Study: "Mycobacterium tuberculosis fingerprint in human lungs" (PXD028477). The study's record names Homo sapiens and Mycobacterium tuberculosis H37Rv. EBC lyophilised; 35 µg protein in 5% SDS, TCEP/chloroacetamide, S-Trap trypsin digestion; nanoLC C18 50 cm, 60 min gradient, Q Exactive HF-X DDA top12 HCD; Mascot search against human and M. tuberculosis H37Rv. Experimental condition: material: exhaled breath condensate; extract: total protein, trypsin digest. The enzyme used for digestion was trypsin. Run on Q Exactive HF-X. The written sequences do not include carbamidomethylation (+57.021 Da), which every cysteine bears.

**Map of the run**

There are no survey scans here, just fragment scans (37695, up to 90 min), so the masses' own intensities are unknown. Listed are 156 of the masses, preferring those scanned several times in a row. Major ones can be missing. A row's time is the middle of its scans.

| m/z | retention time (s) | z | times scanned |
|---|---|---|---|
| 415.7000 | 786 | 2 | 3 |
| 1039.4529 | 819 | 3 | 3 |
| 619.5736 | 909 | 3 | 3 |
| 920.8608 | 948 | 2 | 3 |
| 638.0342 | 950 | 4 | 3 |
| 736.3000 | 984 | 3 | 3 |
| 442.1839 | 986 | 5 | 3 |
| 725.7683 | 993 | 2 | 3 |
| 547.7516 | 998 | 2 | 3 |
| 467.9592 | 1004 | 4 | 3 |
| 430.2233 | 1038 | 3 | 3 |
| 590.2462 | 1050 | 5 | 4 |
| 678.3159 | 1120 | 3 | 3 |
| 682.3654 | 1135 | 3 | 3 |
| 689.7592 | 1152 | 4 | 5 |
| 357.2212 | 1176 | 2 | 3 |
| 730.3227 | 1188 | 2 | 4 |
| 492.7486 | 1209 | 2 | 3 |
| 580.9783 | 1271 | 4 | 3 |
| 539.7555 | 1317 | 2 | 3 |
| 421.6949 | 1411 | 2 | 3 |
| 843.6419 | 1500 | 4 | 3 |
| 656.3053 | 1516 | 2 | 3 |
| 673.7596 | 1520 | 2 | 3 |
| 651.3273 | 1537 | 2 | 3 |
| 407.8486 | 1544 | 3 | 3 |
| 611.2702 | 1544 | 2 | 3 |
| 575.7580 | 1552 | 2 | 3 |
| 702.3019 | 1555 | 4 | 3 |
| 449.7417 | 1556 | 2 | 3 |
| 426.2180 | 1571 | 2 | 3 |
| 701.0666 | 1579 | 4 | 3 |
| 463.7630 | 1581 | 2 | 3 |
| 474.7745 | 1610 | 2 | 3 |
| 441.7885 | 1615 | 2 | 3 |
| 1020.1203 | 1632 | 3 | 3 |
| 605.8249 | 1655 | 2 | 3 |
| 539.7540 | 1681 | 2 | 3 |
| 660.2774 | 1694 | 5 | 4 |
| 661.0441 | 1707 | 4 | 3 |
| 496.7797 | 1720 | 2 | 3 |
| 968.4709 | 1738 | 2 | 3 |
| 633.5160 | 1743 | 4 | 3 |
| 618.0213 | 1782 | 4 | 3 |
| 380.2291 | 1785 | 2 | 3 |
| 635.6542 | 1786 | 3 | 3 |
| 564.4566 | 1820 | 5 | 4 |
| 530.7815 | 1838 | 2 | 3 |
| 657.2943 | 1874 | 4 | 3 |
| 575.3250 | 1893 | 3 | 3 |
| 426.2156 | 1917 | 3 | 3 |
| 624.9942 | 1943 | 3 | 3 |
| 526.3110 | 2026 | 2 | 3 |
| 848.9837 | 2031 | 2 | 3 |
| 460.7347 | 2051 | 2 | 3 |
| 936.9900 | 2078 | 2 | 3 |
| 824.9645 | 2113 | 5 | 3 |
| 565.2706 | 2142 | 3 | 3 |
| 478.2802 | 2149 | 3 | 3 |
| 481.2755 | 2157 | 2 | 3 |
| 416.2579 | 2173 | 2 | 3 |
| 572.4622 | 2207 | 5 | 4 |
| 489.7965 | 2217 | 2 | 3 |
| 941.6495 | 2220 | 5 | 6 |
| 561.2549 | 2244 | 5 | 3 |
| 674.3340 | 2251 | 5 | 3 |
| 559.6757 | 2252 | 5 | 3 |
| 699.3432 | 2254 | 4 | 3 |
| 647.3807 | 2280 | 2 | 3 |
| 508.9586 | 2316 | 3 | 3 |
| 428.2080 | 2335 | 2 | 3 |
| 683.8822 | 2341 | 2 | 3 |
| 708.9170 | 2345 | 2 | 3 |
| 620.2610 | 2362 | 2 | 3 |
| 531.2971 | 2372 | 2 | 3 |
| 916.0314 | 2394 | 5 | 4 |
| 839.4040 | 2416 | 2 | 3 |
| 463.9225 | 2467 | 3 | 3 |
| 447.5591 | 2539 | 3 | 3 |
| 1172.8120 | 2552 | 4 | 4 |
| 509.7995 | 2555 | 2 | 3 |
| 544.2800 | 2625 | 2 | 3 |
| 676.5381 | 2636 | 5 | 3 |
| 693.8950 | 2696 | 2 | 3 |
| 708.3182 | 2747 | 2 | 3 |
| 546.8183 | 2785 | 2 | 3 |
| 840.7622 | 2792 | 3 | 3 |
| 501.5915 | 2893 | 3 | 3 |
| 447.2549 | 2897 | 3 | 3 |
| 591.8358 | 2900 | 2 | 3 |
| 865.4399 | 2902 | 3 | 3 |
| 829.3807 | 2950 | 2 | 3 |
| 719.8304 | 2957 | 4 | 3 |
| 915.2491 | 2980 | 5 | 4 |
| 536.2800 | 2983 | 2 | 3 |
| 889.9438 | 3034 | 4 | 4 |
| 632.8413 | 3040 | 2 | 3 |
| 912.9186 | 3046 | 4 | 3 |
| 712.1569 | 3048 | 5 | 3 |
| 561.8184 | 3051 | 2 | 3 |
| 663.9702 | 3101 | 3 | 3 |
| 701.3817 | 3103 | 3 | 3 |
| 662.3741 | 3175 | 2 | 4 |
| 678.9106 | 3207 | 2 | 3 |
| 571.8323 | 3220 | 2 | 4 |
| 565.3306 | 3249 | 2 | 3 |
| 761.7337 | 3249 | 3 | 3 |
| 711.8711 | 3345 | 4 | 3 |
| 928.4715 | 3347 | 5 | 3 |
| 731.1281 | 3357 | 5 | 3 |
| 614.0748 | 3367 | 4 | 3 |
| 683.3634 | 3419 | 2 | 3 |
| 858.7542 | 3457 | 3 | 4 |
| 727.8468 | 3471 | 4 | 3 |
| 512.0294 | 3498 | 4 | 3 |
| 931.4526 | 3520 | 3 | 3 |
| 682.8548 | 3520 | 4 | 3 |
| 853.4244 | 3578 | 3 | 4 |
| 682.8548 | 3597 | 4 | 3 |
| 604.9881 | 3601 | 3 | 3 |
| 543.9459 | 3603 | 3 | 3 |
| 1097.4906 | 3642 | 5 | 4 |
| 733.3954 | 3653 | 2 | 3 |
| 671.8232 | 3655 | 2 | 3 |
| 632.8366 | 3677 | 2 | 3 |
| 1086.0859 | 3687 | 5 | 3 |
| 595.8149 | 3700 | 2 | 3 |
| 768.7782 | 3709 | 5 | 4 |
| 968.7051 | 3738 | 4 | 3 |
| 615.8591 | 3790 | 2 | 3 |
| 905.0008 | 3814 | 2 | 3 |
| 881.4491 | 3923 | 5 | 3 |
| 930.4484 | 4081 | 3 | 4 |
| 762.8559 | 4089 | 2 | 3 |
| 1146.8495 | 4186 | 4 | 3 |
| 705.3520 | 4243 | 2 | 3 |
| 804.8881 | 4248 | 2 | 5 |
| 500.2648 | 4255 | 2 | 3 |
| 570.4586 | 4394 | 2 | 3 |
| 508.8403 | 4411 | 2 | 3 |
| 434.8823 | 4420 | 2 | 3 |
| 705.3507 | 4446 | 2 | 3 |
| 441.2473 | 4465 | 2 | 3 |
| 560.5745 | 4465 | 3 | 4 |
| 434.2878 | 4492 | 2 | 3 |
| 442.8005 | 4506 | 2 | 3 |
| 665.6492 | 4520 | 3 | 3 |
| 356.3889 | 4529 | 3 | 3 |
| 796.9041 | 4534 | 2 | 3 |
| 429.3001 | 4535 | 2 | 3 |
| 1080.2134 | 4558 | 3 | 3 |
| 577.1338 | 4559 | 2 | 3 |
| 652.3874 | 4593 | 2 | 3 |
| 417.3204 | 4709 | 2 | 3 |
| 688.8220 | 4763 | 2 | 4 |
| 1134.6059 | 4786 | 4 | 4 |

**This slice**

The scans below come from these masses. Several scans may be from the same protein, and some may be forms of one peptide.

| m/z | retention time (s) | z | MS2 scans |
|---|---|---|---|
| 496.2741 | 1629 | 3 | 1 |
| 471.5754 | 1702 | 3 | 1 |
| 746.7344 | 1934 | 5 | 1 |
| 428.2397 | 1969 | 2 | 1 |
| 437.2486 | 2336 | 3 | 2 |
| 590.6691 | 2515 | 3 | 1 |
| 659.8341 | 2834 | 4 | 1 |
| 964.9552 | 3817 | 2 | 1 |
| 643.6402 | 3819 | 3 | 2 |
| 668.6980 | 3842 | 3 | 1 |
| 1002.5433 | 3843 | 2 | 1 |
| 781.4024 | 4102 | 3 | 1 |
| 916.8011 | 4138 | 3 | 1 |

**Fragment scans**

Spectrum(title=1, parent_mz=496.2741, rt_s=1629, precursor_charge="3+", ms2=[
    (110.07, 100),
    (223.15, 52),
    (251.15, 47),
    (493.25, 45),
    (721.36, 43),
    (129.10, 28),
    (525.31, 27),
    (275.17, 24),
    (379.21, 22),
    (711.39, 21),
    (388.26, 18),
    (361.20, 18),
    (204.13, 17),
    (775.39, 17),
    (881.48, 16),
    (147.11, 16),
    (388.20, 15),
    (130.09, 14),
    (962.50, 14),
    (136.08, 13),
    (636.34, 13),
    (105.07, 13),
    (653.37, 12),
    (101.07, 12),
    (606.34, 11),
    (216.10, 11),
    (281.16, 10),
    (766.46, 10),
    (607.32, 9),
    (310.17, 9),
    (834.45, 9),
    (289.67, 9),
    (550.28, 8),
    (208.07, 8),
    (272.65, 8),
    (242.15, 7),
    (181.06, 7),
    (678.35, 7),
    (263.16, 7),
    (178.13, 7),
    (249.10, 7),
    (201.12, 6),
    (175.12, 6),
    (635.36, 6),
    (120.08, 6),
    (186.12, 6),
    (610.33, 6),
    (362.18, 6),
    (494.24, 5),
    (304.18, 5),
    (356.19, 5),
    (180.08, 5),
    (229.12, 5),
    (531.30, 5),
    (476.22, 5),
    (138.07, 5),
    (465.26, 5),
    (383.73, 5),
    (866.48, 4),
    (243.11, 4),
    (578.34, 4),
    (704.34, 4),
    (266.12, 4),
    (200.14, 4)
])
Ion assignments: 101.07 Imm-Q; 110.07 Imm-H; 129.10 y1-H2O; 130.09 y1-NH3; 147.11 y1; 186.12 y2-H2O; 201.12 internal ID-CO; 204.13 y2; 223.15 a2; 229.12 internal ID; 242.15 internal IQ; 243.11 internal QN; 251.15 b2; 263.16 y5++; 266.12 internal QH; 275.17 y3; 356.19 internal IQN; 361.20 b3-H2O; 362.18 b3-NH3; 379.21 b3; 383.73 y7++; 388.26 y4; 465.26 a4; 476.22 b4-NH3; 493.25 b4; 494.24 internal DIQH; 525.31 y5; 550.28 b9++; 578.34 a5; 606.34 b5; 610.33 y11-NH3++; 636.34 y6-NH3; 653.37 y6; 704.34 b6-NH3; 721.36 b6; 766.46 y7; 834.45 b7; 881.48 y8; 962.50 b8
Best match: HIQNIDIQHLAGK (confidence 99%)
From: Apolipoprotein B-100 (APOB, P04114)

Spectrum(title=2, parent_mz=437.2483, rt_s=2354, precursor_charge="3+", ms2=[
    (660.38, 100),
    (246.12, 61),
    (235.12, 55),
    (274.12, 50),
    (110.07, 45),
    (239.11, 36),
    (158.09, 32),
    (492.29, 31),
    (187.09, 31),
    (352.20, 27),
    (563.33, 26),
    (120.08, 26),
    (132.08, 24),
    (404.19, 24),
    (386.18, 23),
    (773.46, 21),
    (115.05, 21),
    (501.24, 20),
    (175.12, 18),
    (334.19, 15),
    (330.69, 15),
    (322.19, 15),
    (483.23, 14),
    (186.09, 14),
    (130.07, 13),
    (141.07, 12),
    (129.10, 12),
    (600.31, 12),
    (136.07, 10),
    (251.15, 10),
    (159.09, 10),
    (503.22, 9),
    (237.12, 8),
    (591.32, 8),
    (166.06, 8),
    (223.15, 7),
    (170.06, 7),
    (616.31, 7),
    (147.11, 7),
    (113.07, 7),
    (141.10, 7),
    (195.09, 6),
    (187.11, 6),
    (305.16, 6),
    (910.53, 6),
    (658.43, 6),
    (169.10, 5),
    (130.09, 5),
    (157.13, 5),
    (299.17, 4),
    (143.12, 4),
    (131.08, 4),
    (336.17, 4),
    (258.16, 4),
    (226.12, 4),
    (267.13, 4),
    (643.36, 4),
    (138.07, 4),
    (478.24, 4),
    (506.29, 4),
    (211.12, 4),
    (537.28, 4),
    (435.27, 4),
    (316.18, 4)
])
Ion assignments: 110.07 Imm-H; 120.08 Imm-F; 158.09 a2; 175.12 y1; 186.09 b2; 226.12 internal PAG; 299.17 b3; 305.16 y2-NH3; 322.19 y2; 330.69 y6++; 334.19 internal ITH-H2O; 352.20 internal ITH; 435.27 y3; 492.29 y4; 506.29 y9++; 537.28 b5; 563.33 y5; 643.36 y6-NH3; 660.38 y6; 773.46 y7; 910.53 y8
Best match: NAITHLPAGIFR (confidence 99%)
From: Carboxypeptidase N subunit 2 (CPN2, P22792)

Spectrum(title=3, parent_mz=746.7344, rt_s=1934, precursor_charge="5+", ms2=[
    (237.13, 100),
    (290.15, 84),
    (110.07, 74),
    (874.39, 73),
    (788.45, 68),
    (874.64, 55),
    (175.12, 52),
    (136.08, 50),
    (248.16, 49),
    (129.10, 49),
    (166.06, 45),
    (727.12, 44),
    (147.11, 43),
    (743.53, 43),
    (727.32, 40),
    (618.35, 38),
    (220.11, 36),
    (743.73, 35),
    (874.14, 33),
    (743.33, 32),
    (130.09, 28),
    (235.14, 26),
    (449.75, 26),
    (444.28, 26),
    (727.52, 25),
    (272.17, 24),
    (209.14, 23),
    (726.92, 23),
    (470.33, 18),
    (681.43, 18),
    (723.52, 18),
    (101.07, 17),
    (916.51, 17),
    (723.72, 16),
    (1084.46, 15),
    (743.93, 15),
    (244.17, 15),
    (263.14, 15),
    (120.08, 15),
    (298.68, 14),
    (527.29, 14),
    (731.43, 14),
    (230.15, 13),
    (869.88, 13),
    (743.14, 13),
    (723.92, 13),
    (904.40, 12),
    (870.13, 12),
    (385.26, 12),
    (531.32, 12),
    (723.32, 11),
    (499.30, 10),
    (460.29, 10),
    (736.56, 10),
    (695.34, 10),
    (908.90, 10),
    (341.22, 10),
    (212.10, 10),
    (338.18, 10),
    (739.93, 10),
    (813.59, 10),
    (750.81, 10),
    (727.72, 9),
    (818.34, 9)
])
Ion assignments: nothing assigned
Best match: none found

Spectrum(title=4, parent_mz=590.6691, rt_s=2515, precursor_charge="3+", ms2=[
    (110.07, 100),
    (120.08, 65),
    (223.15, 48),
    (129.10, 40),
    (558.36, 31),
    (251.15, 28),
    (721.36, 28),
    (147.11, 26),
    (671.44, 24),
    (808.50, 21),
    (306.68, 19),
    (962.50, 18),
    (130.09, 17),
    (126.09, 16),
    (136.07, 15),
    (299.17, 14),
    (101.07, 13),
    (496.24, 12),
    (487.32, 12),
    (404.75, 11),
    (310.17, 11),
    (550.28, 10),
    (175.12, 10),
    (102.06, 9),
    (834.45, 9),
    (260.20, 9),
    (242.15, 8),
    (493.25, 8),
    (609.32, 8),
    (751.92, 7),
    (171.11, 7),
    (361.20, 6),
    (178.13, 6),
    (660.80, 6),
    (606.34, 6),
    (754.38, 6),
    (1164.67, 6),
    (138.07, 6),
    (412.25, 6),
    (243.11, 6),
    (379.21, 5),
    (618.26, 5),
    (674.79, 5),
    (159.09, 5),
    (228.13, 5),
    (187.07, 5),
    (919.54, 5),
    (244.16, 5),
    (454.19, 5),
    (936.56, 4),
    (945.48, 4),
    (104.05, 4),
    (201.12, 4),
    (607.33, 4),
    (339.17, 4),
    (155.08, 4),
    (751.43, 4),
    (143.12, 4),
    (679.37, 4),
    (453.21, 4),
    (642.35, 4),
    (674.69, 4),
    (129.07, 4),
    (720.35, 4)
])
Compared with scan 1, this peptide measures about 283.18 Da heavier. Shared peaks include that scan's b3, b4, b5, b6, b7, b8, b9++ and y1. Moved by the same mass, divided by the ion's charge: that scan's y2 to 487.32 (y4 here), y3 to 558.36 (y5 here), y4 to 671.44 (y6 here), y5 to 808.50 (y7 here), y5++ to 404.75 (y7++ here).
Ion assignments: 101.07 Imm-Q; 110.07 Imm-H; 126.09 Imm-K(ac)-NH3; 129.07 internal AG; 129.10 y1-H2O; 130.09 y1-NH3; 143.12 Imm-K(ac); 147.11 y1; 223.15 a2; 228.13 internal NI; 242.15 internal IQ; 243.11 internal QN; 244.16 y4++; 251.15 b2; 260.20 y2; 299.17 internal AGK(+42.01); 361.20 b3-H2O; 379.21 b3; 404.75 y7++; 412.25 internal LAGK(+42.01); 487.32 y4; 493.25 b4; 550.28 b9++; 558.36 y5; 606.34 b5; 642.35 b11++; 671.44 y6; 721.36 b6; 751.43 y13-H2O++; 751.92 y13-NH3++; 808.50 y7; 834.45 b7; 936.56 y8; 945.48 b8-NH3; 962.50 b8; 1164.67 y10
Best match: HIQNIDIQHLAGK(+42.01)LK (confidence 85%)
From: Apolipoprotein B-100 (APOB, P04114)

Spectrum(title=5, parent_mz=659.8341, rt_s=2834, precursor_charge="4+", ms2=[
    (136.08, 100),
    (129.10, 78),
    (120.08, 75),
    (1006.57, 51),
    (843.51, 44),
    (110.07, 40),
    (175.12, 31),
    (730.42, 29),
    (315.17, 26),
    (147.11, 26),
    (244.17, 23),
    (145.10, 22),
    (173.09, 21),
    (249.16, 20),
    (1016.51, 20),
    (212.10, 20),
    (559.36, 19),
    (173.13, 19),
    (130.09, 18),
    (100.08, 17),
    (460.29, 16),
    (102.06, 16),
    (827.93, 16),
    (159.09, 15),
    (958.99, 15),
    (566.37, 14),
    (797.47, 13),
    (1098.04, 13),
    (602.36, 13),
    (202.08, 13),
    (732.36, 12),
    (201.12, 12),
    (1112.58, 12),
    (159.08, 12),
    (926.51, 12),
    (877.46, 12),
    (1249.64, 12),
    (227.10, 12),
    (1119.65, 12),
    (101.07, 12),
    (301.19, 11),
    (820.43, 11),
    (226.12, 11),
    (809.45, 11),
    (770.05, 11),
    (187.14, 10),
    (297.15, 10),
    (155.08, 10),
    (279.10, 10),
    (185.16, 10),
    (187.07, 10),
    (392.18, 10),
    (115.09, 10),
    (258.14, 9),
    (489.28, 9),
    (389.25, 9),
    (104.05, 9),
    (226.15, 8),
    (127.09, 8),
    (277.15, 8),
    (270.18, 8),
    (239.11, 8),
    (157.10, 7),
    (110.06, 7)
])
Ion assignments: 102.06 Imm-E; 110.07 Imm-H; 136.08 Imm-Y; 145.10 a2; 155.08 b2-H2O; 159.09 Imm-W; 173.09 b2; 175.12 y1; 212.10 b3-H2O; 258.14 internal TGV; 270.18 internal GVL; 389.25 y3; 392.18 internal LYD; 559.36 y5; 732.36 y17+++; 770.05 y18+++; 797.47 y7; 827.93 y13++; 877.46 y14++; 926.51 y8; 958.99 y15++; 1016.51 y16++; 1098.04 y17++; 1112.58 y9; 1249.64 y10
Best match: ATGVLYDYVNKYHWEHTGLTLR (confidence 99%)
From: Apolipoprotein B-100 (APOB, P04114)

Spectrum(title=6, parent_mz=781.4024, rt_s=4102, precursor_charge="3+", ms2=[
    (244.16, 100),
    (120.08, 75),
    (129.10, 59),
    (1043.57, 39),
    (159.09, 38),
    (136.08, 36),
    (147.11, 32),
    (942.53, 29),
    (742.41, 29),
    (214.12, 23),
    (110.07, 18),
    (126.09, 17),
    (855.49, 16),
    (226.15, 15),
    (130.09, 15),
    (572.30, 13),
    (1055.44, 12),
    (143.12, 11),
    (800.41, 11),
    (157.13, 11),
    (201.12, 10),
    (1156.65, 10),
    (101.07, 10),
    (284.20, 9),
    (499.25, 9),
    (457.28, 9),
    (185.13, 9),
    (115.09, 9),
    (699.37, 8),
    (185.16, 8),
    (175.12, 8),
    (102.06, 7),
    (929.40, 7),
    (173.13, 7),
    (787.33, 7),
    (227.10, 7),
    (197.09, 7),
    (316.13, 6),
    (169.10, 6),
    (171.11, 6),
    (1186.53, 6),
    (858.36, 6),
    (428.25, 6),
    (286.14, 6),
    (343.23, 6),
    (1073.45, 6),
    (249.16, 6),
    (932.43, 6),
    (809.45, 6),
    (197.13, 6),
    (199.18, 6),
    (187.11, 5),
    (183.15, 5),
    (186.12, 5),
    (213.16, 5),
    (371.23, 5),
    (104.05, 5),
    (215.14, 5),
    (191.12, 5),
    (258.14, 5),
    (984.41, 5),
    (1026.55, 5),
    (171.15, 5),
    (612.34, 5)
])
Ion assignments: 102.06 Imm-E; 126.09 Imm-K(ac)-NH3; 129.10 y1-H2O; 130.09 y1-NH3; 143.12 Imm-K(ac); 147.11 y1; 159.09 Imm-W; 171.11 internal GL; 173.13 internal SL-CO; 186.12 a2; 197.09 b2-NH3; 197.13 internal VP; 201.12 internal SL; 214.12 b2; 215.14 internal LT; 226.15 y2-H2O; 244.16 y2; 258.14 internal SGL; 284.20 internal LK(+42.01); 286.14 internal K(+42.01)D; 316.13 internal WE; 343.23 y3; 371.23 internal SLK(+42.01); 428.25 y7++; 457.28 y4; 499.25 internal K(+42.01)DNV; 572.30 y5; 742.41 y6; 787.33 b6; 855.49 y7; 858.36 b7; 929.40 b8; 942.53 y8; 1026.55 y9-NH3; 1043.57 y9; 1055.44 b10-H2O; 1073.45 b10; 1156.65 y10; 1186.53 b11
Best match: VNWEEEAASGLLTSLK(+42.01)DNVPK (confidence 90%)
From: Apolipoprotein B-100 (APOB, P04114)

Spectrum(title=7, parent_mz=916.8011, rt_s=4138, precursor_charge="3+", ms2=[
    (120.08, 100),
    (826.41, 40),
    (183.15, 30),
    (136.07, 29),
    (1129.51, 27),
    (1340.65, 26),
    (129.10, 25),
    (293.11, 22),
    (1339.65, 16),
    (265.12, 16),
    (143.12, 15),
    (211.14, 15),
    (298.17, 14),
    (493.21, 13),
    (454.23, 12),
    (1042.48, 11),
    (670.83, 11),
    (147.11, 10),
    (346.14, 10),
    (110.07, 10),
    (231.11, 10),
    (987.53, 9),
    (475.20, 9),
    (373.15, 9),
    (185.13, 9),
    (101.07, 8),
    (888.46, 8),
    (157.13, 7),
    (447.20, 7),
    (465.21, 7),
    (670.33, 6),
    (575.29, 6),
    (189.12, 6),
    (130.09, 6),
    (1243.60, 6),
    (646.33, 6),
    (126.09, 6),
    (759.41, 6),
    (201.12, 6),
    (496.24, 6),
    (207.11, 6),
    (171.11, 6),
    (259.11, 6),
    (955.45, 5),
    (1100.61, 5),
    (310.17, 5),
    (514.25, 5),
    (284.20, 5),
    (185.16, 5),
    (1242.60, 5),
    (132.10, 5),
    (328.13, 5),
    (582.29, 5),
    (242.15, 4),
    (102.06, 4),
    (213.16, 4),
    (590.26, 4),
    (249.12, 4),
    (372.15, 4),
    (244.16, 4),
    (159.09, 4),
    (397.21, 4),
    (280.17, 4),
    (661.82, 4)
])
Ion assignments: 101.07 Imm-Q; 102.06 Imm-E; 110.07 Imm-H; 126.09 Imm-K(ac)-NH3; 129.10 y1-H2O; 130.09 y1-NH3; 136.07 Imm-Y; 143.12 Imm-K(ac); 147.11 y1; 265.12 a2; 293.11 b2; 310.17 y2; 575.29 y4; 646.33 y5; 759.41 y6; 888.46 y7; 987.53 y8; 1100.61 y9
Best match: YEVDQQIQVLM(+15.99)DK(+42.01)LVELAHQYK (confidence 35%)
From: Apolipoprotein B-100 (APOB, P04114), if the peptide is right

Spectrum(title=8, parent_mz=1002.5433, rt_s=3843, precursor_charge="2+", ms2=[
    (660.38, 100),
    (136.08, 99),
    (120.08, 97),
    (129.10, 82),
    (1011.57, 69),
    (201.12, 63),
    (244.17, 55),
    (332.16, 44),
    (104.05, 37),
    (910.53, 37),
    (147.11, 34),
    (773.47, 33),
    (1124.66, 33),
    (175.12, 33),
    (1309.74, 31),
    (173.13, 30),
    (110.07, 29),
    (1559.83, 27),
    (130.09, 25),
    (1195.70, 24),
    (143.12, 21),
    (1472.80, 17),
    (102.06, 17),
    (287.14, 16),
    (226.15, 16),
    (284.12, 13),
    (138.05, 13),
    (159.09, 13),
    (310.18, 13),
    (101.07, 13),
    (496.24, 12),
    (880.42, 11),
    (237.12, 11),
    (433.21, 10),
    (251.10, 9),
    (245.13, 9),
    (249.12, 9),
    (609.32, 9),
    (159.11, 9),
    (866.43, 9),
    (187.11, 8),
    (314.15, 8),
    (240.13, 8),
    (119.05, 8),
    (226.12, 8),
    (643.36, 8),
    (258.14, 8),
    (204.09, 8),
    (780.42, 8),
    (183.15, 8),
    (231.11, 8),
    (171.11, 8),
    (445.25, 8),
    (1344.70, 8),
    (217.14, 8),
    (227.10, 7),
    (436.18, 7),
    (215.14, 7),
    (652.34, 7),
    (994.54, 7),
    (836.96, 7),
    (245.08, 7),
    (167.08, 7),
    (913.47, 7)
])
Against scan 2, this peptide measures about 694.35 Da heavier. Shared peaks include that scan's y1, y6, y7 and y8. Shifted by that mass: that scan's b2 to 880.42 (b8 here).
Ion assignments: 104.05 Imm-M; 110.07 Imm-H; 120.08 Imm-F; 136.08 Imm-Y; 143.12 internal GI-CO; 171.11 internal GI; 173.13 a2; 175.12 y1; 201.12 b2; 215.14 internal IT; 217.14 internal LM-CO; 226.12 internal PAG; 245.13 internal LM; 251.10 internal SY; 314.15 b3-H2O; 332.16 b3; 436.18 internal SYNA; 445.25 b4; 643.36 y6-NH3; 660.38 y6; 773.47 y7; 780.42 y14++; 836.96 y15++; 880.42 b8; 910.53 y8; 1011.57 y9; 1124.66 y10; 1195.70 y11; 1309.74 y12; 1344.70 b12; 1472.80 y13; 1559.83 y14
Best match: SLMLSYNAITHLPAGIFR (confidence 99%)
From: Carboxypeptidase N subunit 2 (CPN2, P22792)

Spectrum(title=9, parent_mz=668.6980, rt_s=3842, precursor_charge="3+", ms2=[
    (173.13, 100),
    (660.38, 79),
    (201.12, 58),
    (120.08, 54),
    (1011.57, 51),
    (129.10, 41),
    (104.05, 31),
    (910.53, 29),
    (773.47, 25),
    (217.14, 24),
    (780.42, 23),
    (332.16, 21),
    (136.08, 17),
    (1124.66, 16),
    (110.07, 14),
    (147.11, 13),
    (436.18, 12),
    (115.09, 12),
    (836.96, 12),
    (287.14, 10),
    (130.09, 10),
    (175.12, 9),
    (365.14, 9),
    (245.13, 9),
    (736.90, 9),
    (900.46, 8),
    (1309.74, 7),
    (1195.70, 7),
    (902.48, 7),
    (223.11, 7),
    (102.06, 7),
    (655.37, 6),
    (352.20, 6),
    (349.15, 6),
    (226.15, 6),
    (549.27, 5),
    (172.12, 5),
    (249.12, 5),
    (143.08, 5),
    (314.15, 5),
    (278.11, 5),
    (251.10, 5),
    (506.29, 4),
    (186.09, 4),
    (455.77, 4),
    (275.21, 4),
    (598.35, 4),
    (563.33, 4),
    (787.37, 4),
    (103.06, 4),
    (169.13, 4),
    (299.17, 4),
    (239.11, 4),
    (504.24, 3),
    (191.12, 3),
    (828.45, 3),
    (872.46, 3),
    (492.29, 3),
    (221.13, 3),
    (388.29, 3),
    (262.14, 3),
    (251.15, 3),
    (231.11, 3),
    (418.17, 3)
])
The same neutral mass as scan 8, in a different charge state and at about the same time. The peaks in common include scan 8's y7, y8, y9, y10, y11, y12, y14++ and y15++.
Ion assignments: 104.05 Imm-M; 110.07 Imm-H; 120.08 Imm-F; 136.08 Imm-Y; 173.13 a2; 175.12 y1; 186.09 internal NA; 201.12 b2; 217.14 internal LM-CO; 223.11 internal SY-CO; 239.11 internal TH; 245.13 internal LM; 251.10 internal SY; 251.15 internal HL; 278.11 internal YN; 299.17 internal NAI; 314.15 b3-H2O; 332.16 b3; 349.15 internal YNA; 352.20 internal ITH; 365.14 internal SYN; 436.18 internal SYNA; 455.77 y8++; 492.29 y4; 506.29 y9++; 563.33 y5; 598.35 y11++; 655.37 y12++; 660.38 y6; 736.90 y13++; 773.47 y7; 780.42 y14++; 828.45 y15-NH3++; 836.96 y15++; 902.48 y16++; 910.53 y8; 1011.57 y9; 1124.66 y10; 1195.70 y11; 1309.74 y12
Best match: SLMLSYNAITHLPAGIFR (confidence 99%)
From: Carboxypeptidase N subunit 2 (CPN2, P22792)

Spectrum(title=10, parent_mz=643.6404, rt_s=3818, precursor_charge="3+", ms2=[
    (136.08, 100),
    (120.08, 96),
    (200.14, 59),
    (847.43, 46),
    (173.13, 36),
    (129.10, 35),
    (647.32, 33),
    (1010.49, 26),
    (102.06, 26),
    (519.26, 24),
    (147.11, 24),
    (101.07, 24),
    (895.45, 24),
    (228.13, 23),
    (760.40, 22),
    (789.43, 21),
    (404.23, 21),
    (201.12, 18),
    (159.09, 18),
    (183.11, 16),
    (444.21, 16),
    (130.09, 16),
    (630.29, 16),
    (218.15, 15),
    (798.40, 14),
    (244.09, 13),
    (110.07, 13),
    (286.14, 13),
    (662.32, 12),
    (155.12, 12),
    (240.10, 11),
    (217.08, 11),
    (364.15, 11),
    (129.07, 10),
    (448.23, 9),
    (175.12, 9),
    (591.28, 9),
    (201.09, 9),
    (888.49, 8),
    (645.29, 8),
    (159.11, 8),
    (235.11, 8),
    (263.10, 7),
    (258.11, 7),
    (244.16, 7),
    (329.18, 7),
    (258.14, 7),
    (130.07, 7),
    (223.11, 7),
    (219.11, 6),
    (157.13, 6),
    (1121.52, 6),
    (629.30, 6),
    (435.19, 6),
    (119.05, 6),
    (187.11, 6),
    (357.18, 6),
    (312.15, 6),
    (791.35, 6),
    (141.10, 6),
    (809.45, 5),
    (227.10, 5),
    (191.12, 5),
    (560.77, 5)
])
Ion assignments: 101.07 Imm-Q; 102.06 Imm-E; 120.08 Imm-F; 129.10 y1-H2O; 130.09 y1-NH3; 136.08 Imm-Y; 147.11 y1; 159.09 Imm-W; 191.12 internal FA-CO; 200.14 a2; 201.09 internal AE; 201.12 y2-NH3; 217.08 internal TD; 218.15 y2; 219.11 internal FA; 228.13 b2; 235.11 internal DF-CO; 240.10 internal EQ-H2O; 244.09 internal QD; 258.11 internal EQ; 263.10 internal DF; 312.15 b3-NH3; 329.18 b3; 357.18 internal IQD; 364.15 internal TDF; 404.23 y3; 435.19 internal TDFA; 444.21 b4; 519.26 y4; 560.77 y9-H2O++; 591.28 b5; 629.30 y5-H2O; 630.29 y5-NH3; 645.29 b6-NH3; 647.32 y5; 662.32 b6; 760.40 y6; 791.35 b7; 847.43 y7; 1010.49 y8; 1121.52 y9-NH3
Best match: NLTDFAEQYSIQDWAK (confidence 99%)
From: Apolipoprotein B-100 (APOB, P04114)

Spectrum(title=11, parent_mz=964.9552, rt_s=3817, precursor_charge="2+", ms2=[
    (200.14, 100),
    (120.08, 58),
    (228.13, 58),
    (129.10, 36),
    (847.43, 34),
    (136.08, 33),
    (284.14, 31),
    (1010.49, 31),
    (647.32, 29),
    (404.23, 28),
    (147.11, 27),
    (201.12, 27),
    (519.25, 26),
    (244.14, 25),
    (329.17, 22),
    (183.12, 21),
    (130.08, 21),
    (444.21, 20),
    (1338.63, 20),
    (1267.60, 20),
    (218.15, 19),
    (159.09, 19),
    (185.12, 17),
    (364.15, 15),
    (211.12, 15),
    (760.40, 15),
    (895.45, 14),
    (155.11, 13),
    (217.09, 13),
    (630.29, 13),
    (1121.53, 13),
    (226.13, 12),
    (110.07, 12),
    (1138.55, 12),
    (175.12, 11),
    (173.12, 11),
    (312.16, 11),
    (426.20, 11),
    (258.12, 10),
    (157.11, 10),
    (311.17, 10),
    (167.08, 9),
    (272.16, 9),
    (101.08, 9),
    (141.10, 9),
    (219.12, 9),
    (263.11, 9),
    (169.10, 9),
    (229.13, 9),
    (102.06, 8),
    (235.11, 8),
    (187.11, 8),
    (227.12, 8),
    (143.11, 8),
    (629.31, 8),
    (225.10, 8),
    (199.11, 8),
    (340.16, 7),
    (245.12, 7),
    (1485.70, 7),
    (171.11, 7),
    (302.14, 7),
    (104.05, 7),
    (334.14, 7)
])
Same neutral mass as scan 10, at another charge and at about the same time. Shared peaks include that scan's y1, y2, y3, y4, y5, y6, y7 and y8.
Ion assignments: 102.06 Imm-E; 120.08 Imm-F; 136.08 Imm-Y; 147.11 y1; 159.09 Imm-W; 200.14 a2; 218.15 y2; 228.13 b2; 312.16 b3-NH3; 334.14 internal DFA; 364.15 internal TDF; 404.23 y3; 426.20 b4-H2O; 444.21 b4; 519.25 y4; 630.29 y5-NH3; 647.32 y5; 760.40 y6; 847.43 y7; 1010.49 y8; 1121.53 y9-NH3; 1138.55 y9; 1267.60 y10; 1338.63 y11; 1485.70 y12
Best match: NLTDFAEQYSIQDWAK (confidence 99%)
From: Apolipoprotein B-100 (APOB, P04114)

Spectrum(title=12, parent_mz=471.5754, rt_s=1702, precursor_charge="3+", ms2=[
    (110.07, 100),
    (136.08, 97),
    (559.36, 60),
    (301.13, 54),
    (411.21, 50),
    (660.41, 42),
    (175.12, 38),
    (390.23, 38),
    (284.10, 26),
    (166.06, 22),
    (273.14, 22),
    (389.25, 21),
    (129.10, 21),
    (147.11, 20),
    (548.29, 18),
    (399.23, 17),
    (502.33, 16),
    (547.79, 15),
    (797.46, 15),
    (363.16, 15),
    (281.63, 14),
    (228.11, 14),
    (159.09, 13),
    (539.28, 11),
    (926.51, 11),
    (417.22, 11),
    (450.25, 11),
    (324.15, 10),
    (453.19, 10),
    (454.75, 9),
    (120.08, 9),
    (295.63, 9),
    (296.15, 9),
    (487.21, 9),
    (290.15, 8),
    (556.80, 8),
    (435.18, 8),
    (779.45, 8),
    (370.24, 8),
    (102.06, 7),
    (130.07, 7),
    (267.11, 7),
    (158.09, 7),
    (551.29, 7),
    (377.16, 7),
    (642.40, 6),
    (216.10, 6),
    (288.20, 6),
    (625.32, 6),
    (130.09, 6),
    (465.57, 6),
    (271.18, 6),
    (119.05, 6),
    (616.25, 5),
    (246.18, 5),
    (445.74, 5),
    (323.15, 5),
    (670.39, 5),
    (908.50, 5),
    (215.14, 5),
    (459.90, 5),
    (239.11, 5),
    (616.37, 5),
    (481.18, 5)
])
Against scan 5, the neutral mass is about 1223.60 Da lighter. Shared peaks include that scan's y1, y3, y5, y7 and y8.
Ion assignments: 102.06 Imm-E; 110.07 Imm-H; 136.08 Imm-Y; 158.09 y1-NH3; 159.09 Imm-W; 175.12 y1; 215.14 internal LT; 239.11 internal HT; 267.11 internal EH; 271.18 y2-NH3; 273.14 a2; 288.20 y2; 296.15 internal HW-CO; 301.13 b2; 324.15 internal HW; 377.16 b5++; 389.25 y3; 390.23 y7-H2O++; 399.23 y7++; 417.22 y10+++; 435.18 internal HWE-H2O; 453.19 internal HWE; 454.75 y8-H2O++; 465.57 parent-H2O+++; 487.21 b3; 502.33 y4; 547.79 y9-H2O++; 548.29 y9-NH3++; 556.80 y9++; 559.36 y5; 616.25 b4; 625.32 y10++; 642.40 y6-H2O; 660.41 y6; 779.45 y7-H2O; 797.46 y7; 908.50 y8-H2O; 926.51 y8
Best match: YHWEHTGLTLR (confidence 99%)
From: Apolipoprotein B-100 (APOB, P04114)

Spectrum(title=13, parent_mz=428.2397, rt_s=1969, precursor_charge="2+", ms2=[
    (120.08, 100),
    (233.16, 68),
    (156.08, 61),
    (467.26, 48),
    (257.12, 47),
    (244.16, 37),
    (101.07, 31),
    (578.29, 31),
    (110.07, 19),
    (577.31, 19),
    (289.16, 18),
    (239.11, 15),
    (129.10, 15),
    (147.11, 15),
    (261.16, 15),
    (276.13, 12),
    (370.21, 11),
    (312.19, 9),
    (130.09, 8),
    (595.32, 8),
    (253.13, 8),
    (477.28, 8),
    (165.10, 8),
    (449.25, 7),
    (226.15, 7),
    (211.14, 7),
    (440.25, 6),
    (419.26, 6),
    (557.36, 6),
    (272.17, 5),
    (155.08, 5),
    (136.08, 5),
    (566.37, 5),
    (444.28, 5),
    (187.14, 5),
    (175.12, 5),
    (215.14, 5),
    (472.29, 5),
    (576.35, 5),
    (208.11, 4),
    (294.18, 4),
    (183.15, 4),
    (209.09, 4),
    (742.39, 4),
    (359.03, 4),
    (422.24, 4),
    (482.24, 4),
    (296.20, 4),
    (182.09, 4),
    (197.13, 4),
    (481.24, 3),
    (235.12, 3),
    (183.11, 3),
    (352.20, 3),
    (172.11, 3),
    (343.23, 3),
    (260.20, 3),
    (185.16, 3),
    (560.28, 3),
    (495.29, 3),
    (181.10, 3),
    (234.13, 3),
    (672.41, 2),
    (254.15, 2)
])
Ion assignments: 101.07 Imm-Q; 110.07 Imm-H; 120.08 Imm-F; 156.08 y1; 183.15 internal PL-CO; 187.14 internal LT-CO; 197.13 internal LT-H2O; 211.14 internal PL; 215.14 internal LT; 233.16 a2; 234.13 y4++; 239.11 y2-H2O; 257.12 y2; 261.16 b2; 276.13 internal FQ; 289.16 y5-H2O++; 294.18 internal PLT-H2O; 312.19 internal PLT; 352.20 y3-H2O; 370.21 y3; 440.25 internal QPLT; 449.25 y4-H2O; 467.26 y4; 577.31 y5-H2O; 578.29 y5-NH3; 595.32 y5; 742.39 y6
Best match: LFQPLTH (confidence 99%)
From: Carboxypeptidase N subunit 2 (CPN2, P22792)

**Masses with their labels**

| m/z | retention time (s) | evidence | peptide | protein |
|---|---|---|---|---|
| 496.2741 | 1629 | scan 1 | HIQNIDIQHLAGK | APOB |
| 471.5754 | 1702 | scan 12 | YHWEHTGLTLR | APOB |
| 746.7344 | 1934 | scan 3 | unknown | - |
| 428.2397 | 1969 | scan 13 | LFQPLTH | CPN2 |
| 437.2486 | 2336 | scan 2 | NAITHLPAGIFR | CPN2 |
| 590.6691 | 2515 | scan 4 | HIQNIDIQHLAGK(+42.01)LK | APOB |
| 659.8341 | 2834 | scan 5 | ATGVLYDYVNKYHWEHTGLTLR | APOB |
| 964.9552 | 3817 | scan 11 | NLTDFAEQYSIQDWAK | APOB |
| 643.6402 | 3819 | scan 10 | NLTDFAEQYSIQDWAK | APOB |
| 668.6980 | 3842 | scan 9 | SLMLSYNAITHLPAGIFR | CPN2 |
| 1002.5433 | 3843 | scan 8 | SLMLSYNAITHLPAGIFR | CPN2 |
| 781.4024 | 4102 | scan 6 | VNWEEEAASGLLTSLK(+42.01)DNVPK | APOB |
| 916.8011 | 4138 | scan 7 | YEVDQQIQVLM(+15.99)DK(+42.01)LVELAHQYK (only a guess) | APOB, if the peptide is right |

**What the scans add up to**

- Scans 1, 4, 5, 6, 10, 11 and 12: 6 peptides of Apolipoprotein B-100 (APOB, P04114). These scans cover residues 2272-2286, 2560-2575 and 4056-4098 of its 4563 residues. Scan 7 may belong here too.
- Scans 2, 8, 9 and 13: 3 peptides of Carboxypeptidase N subunit 2 (CPN2, P22792). These scans cover residues 164-170 and 317-334 of its 545 residues.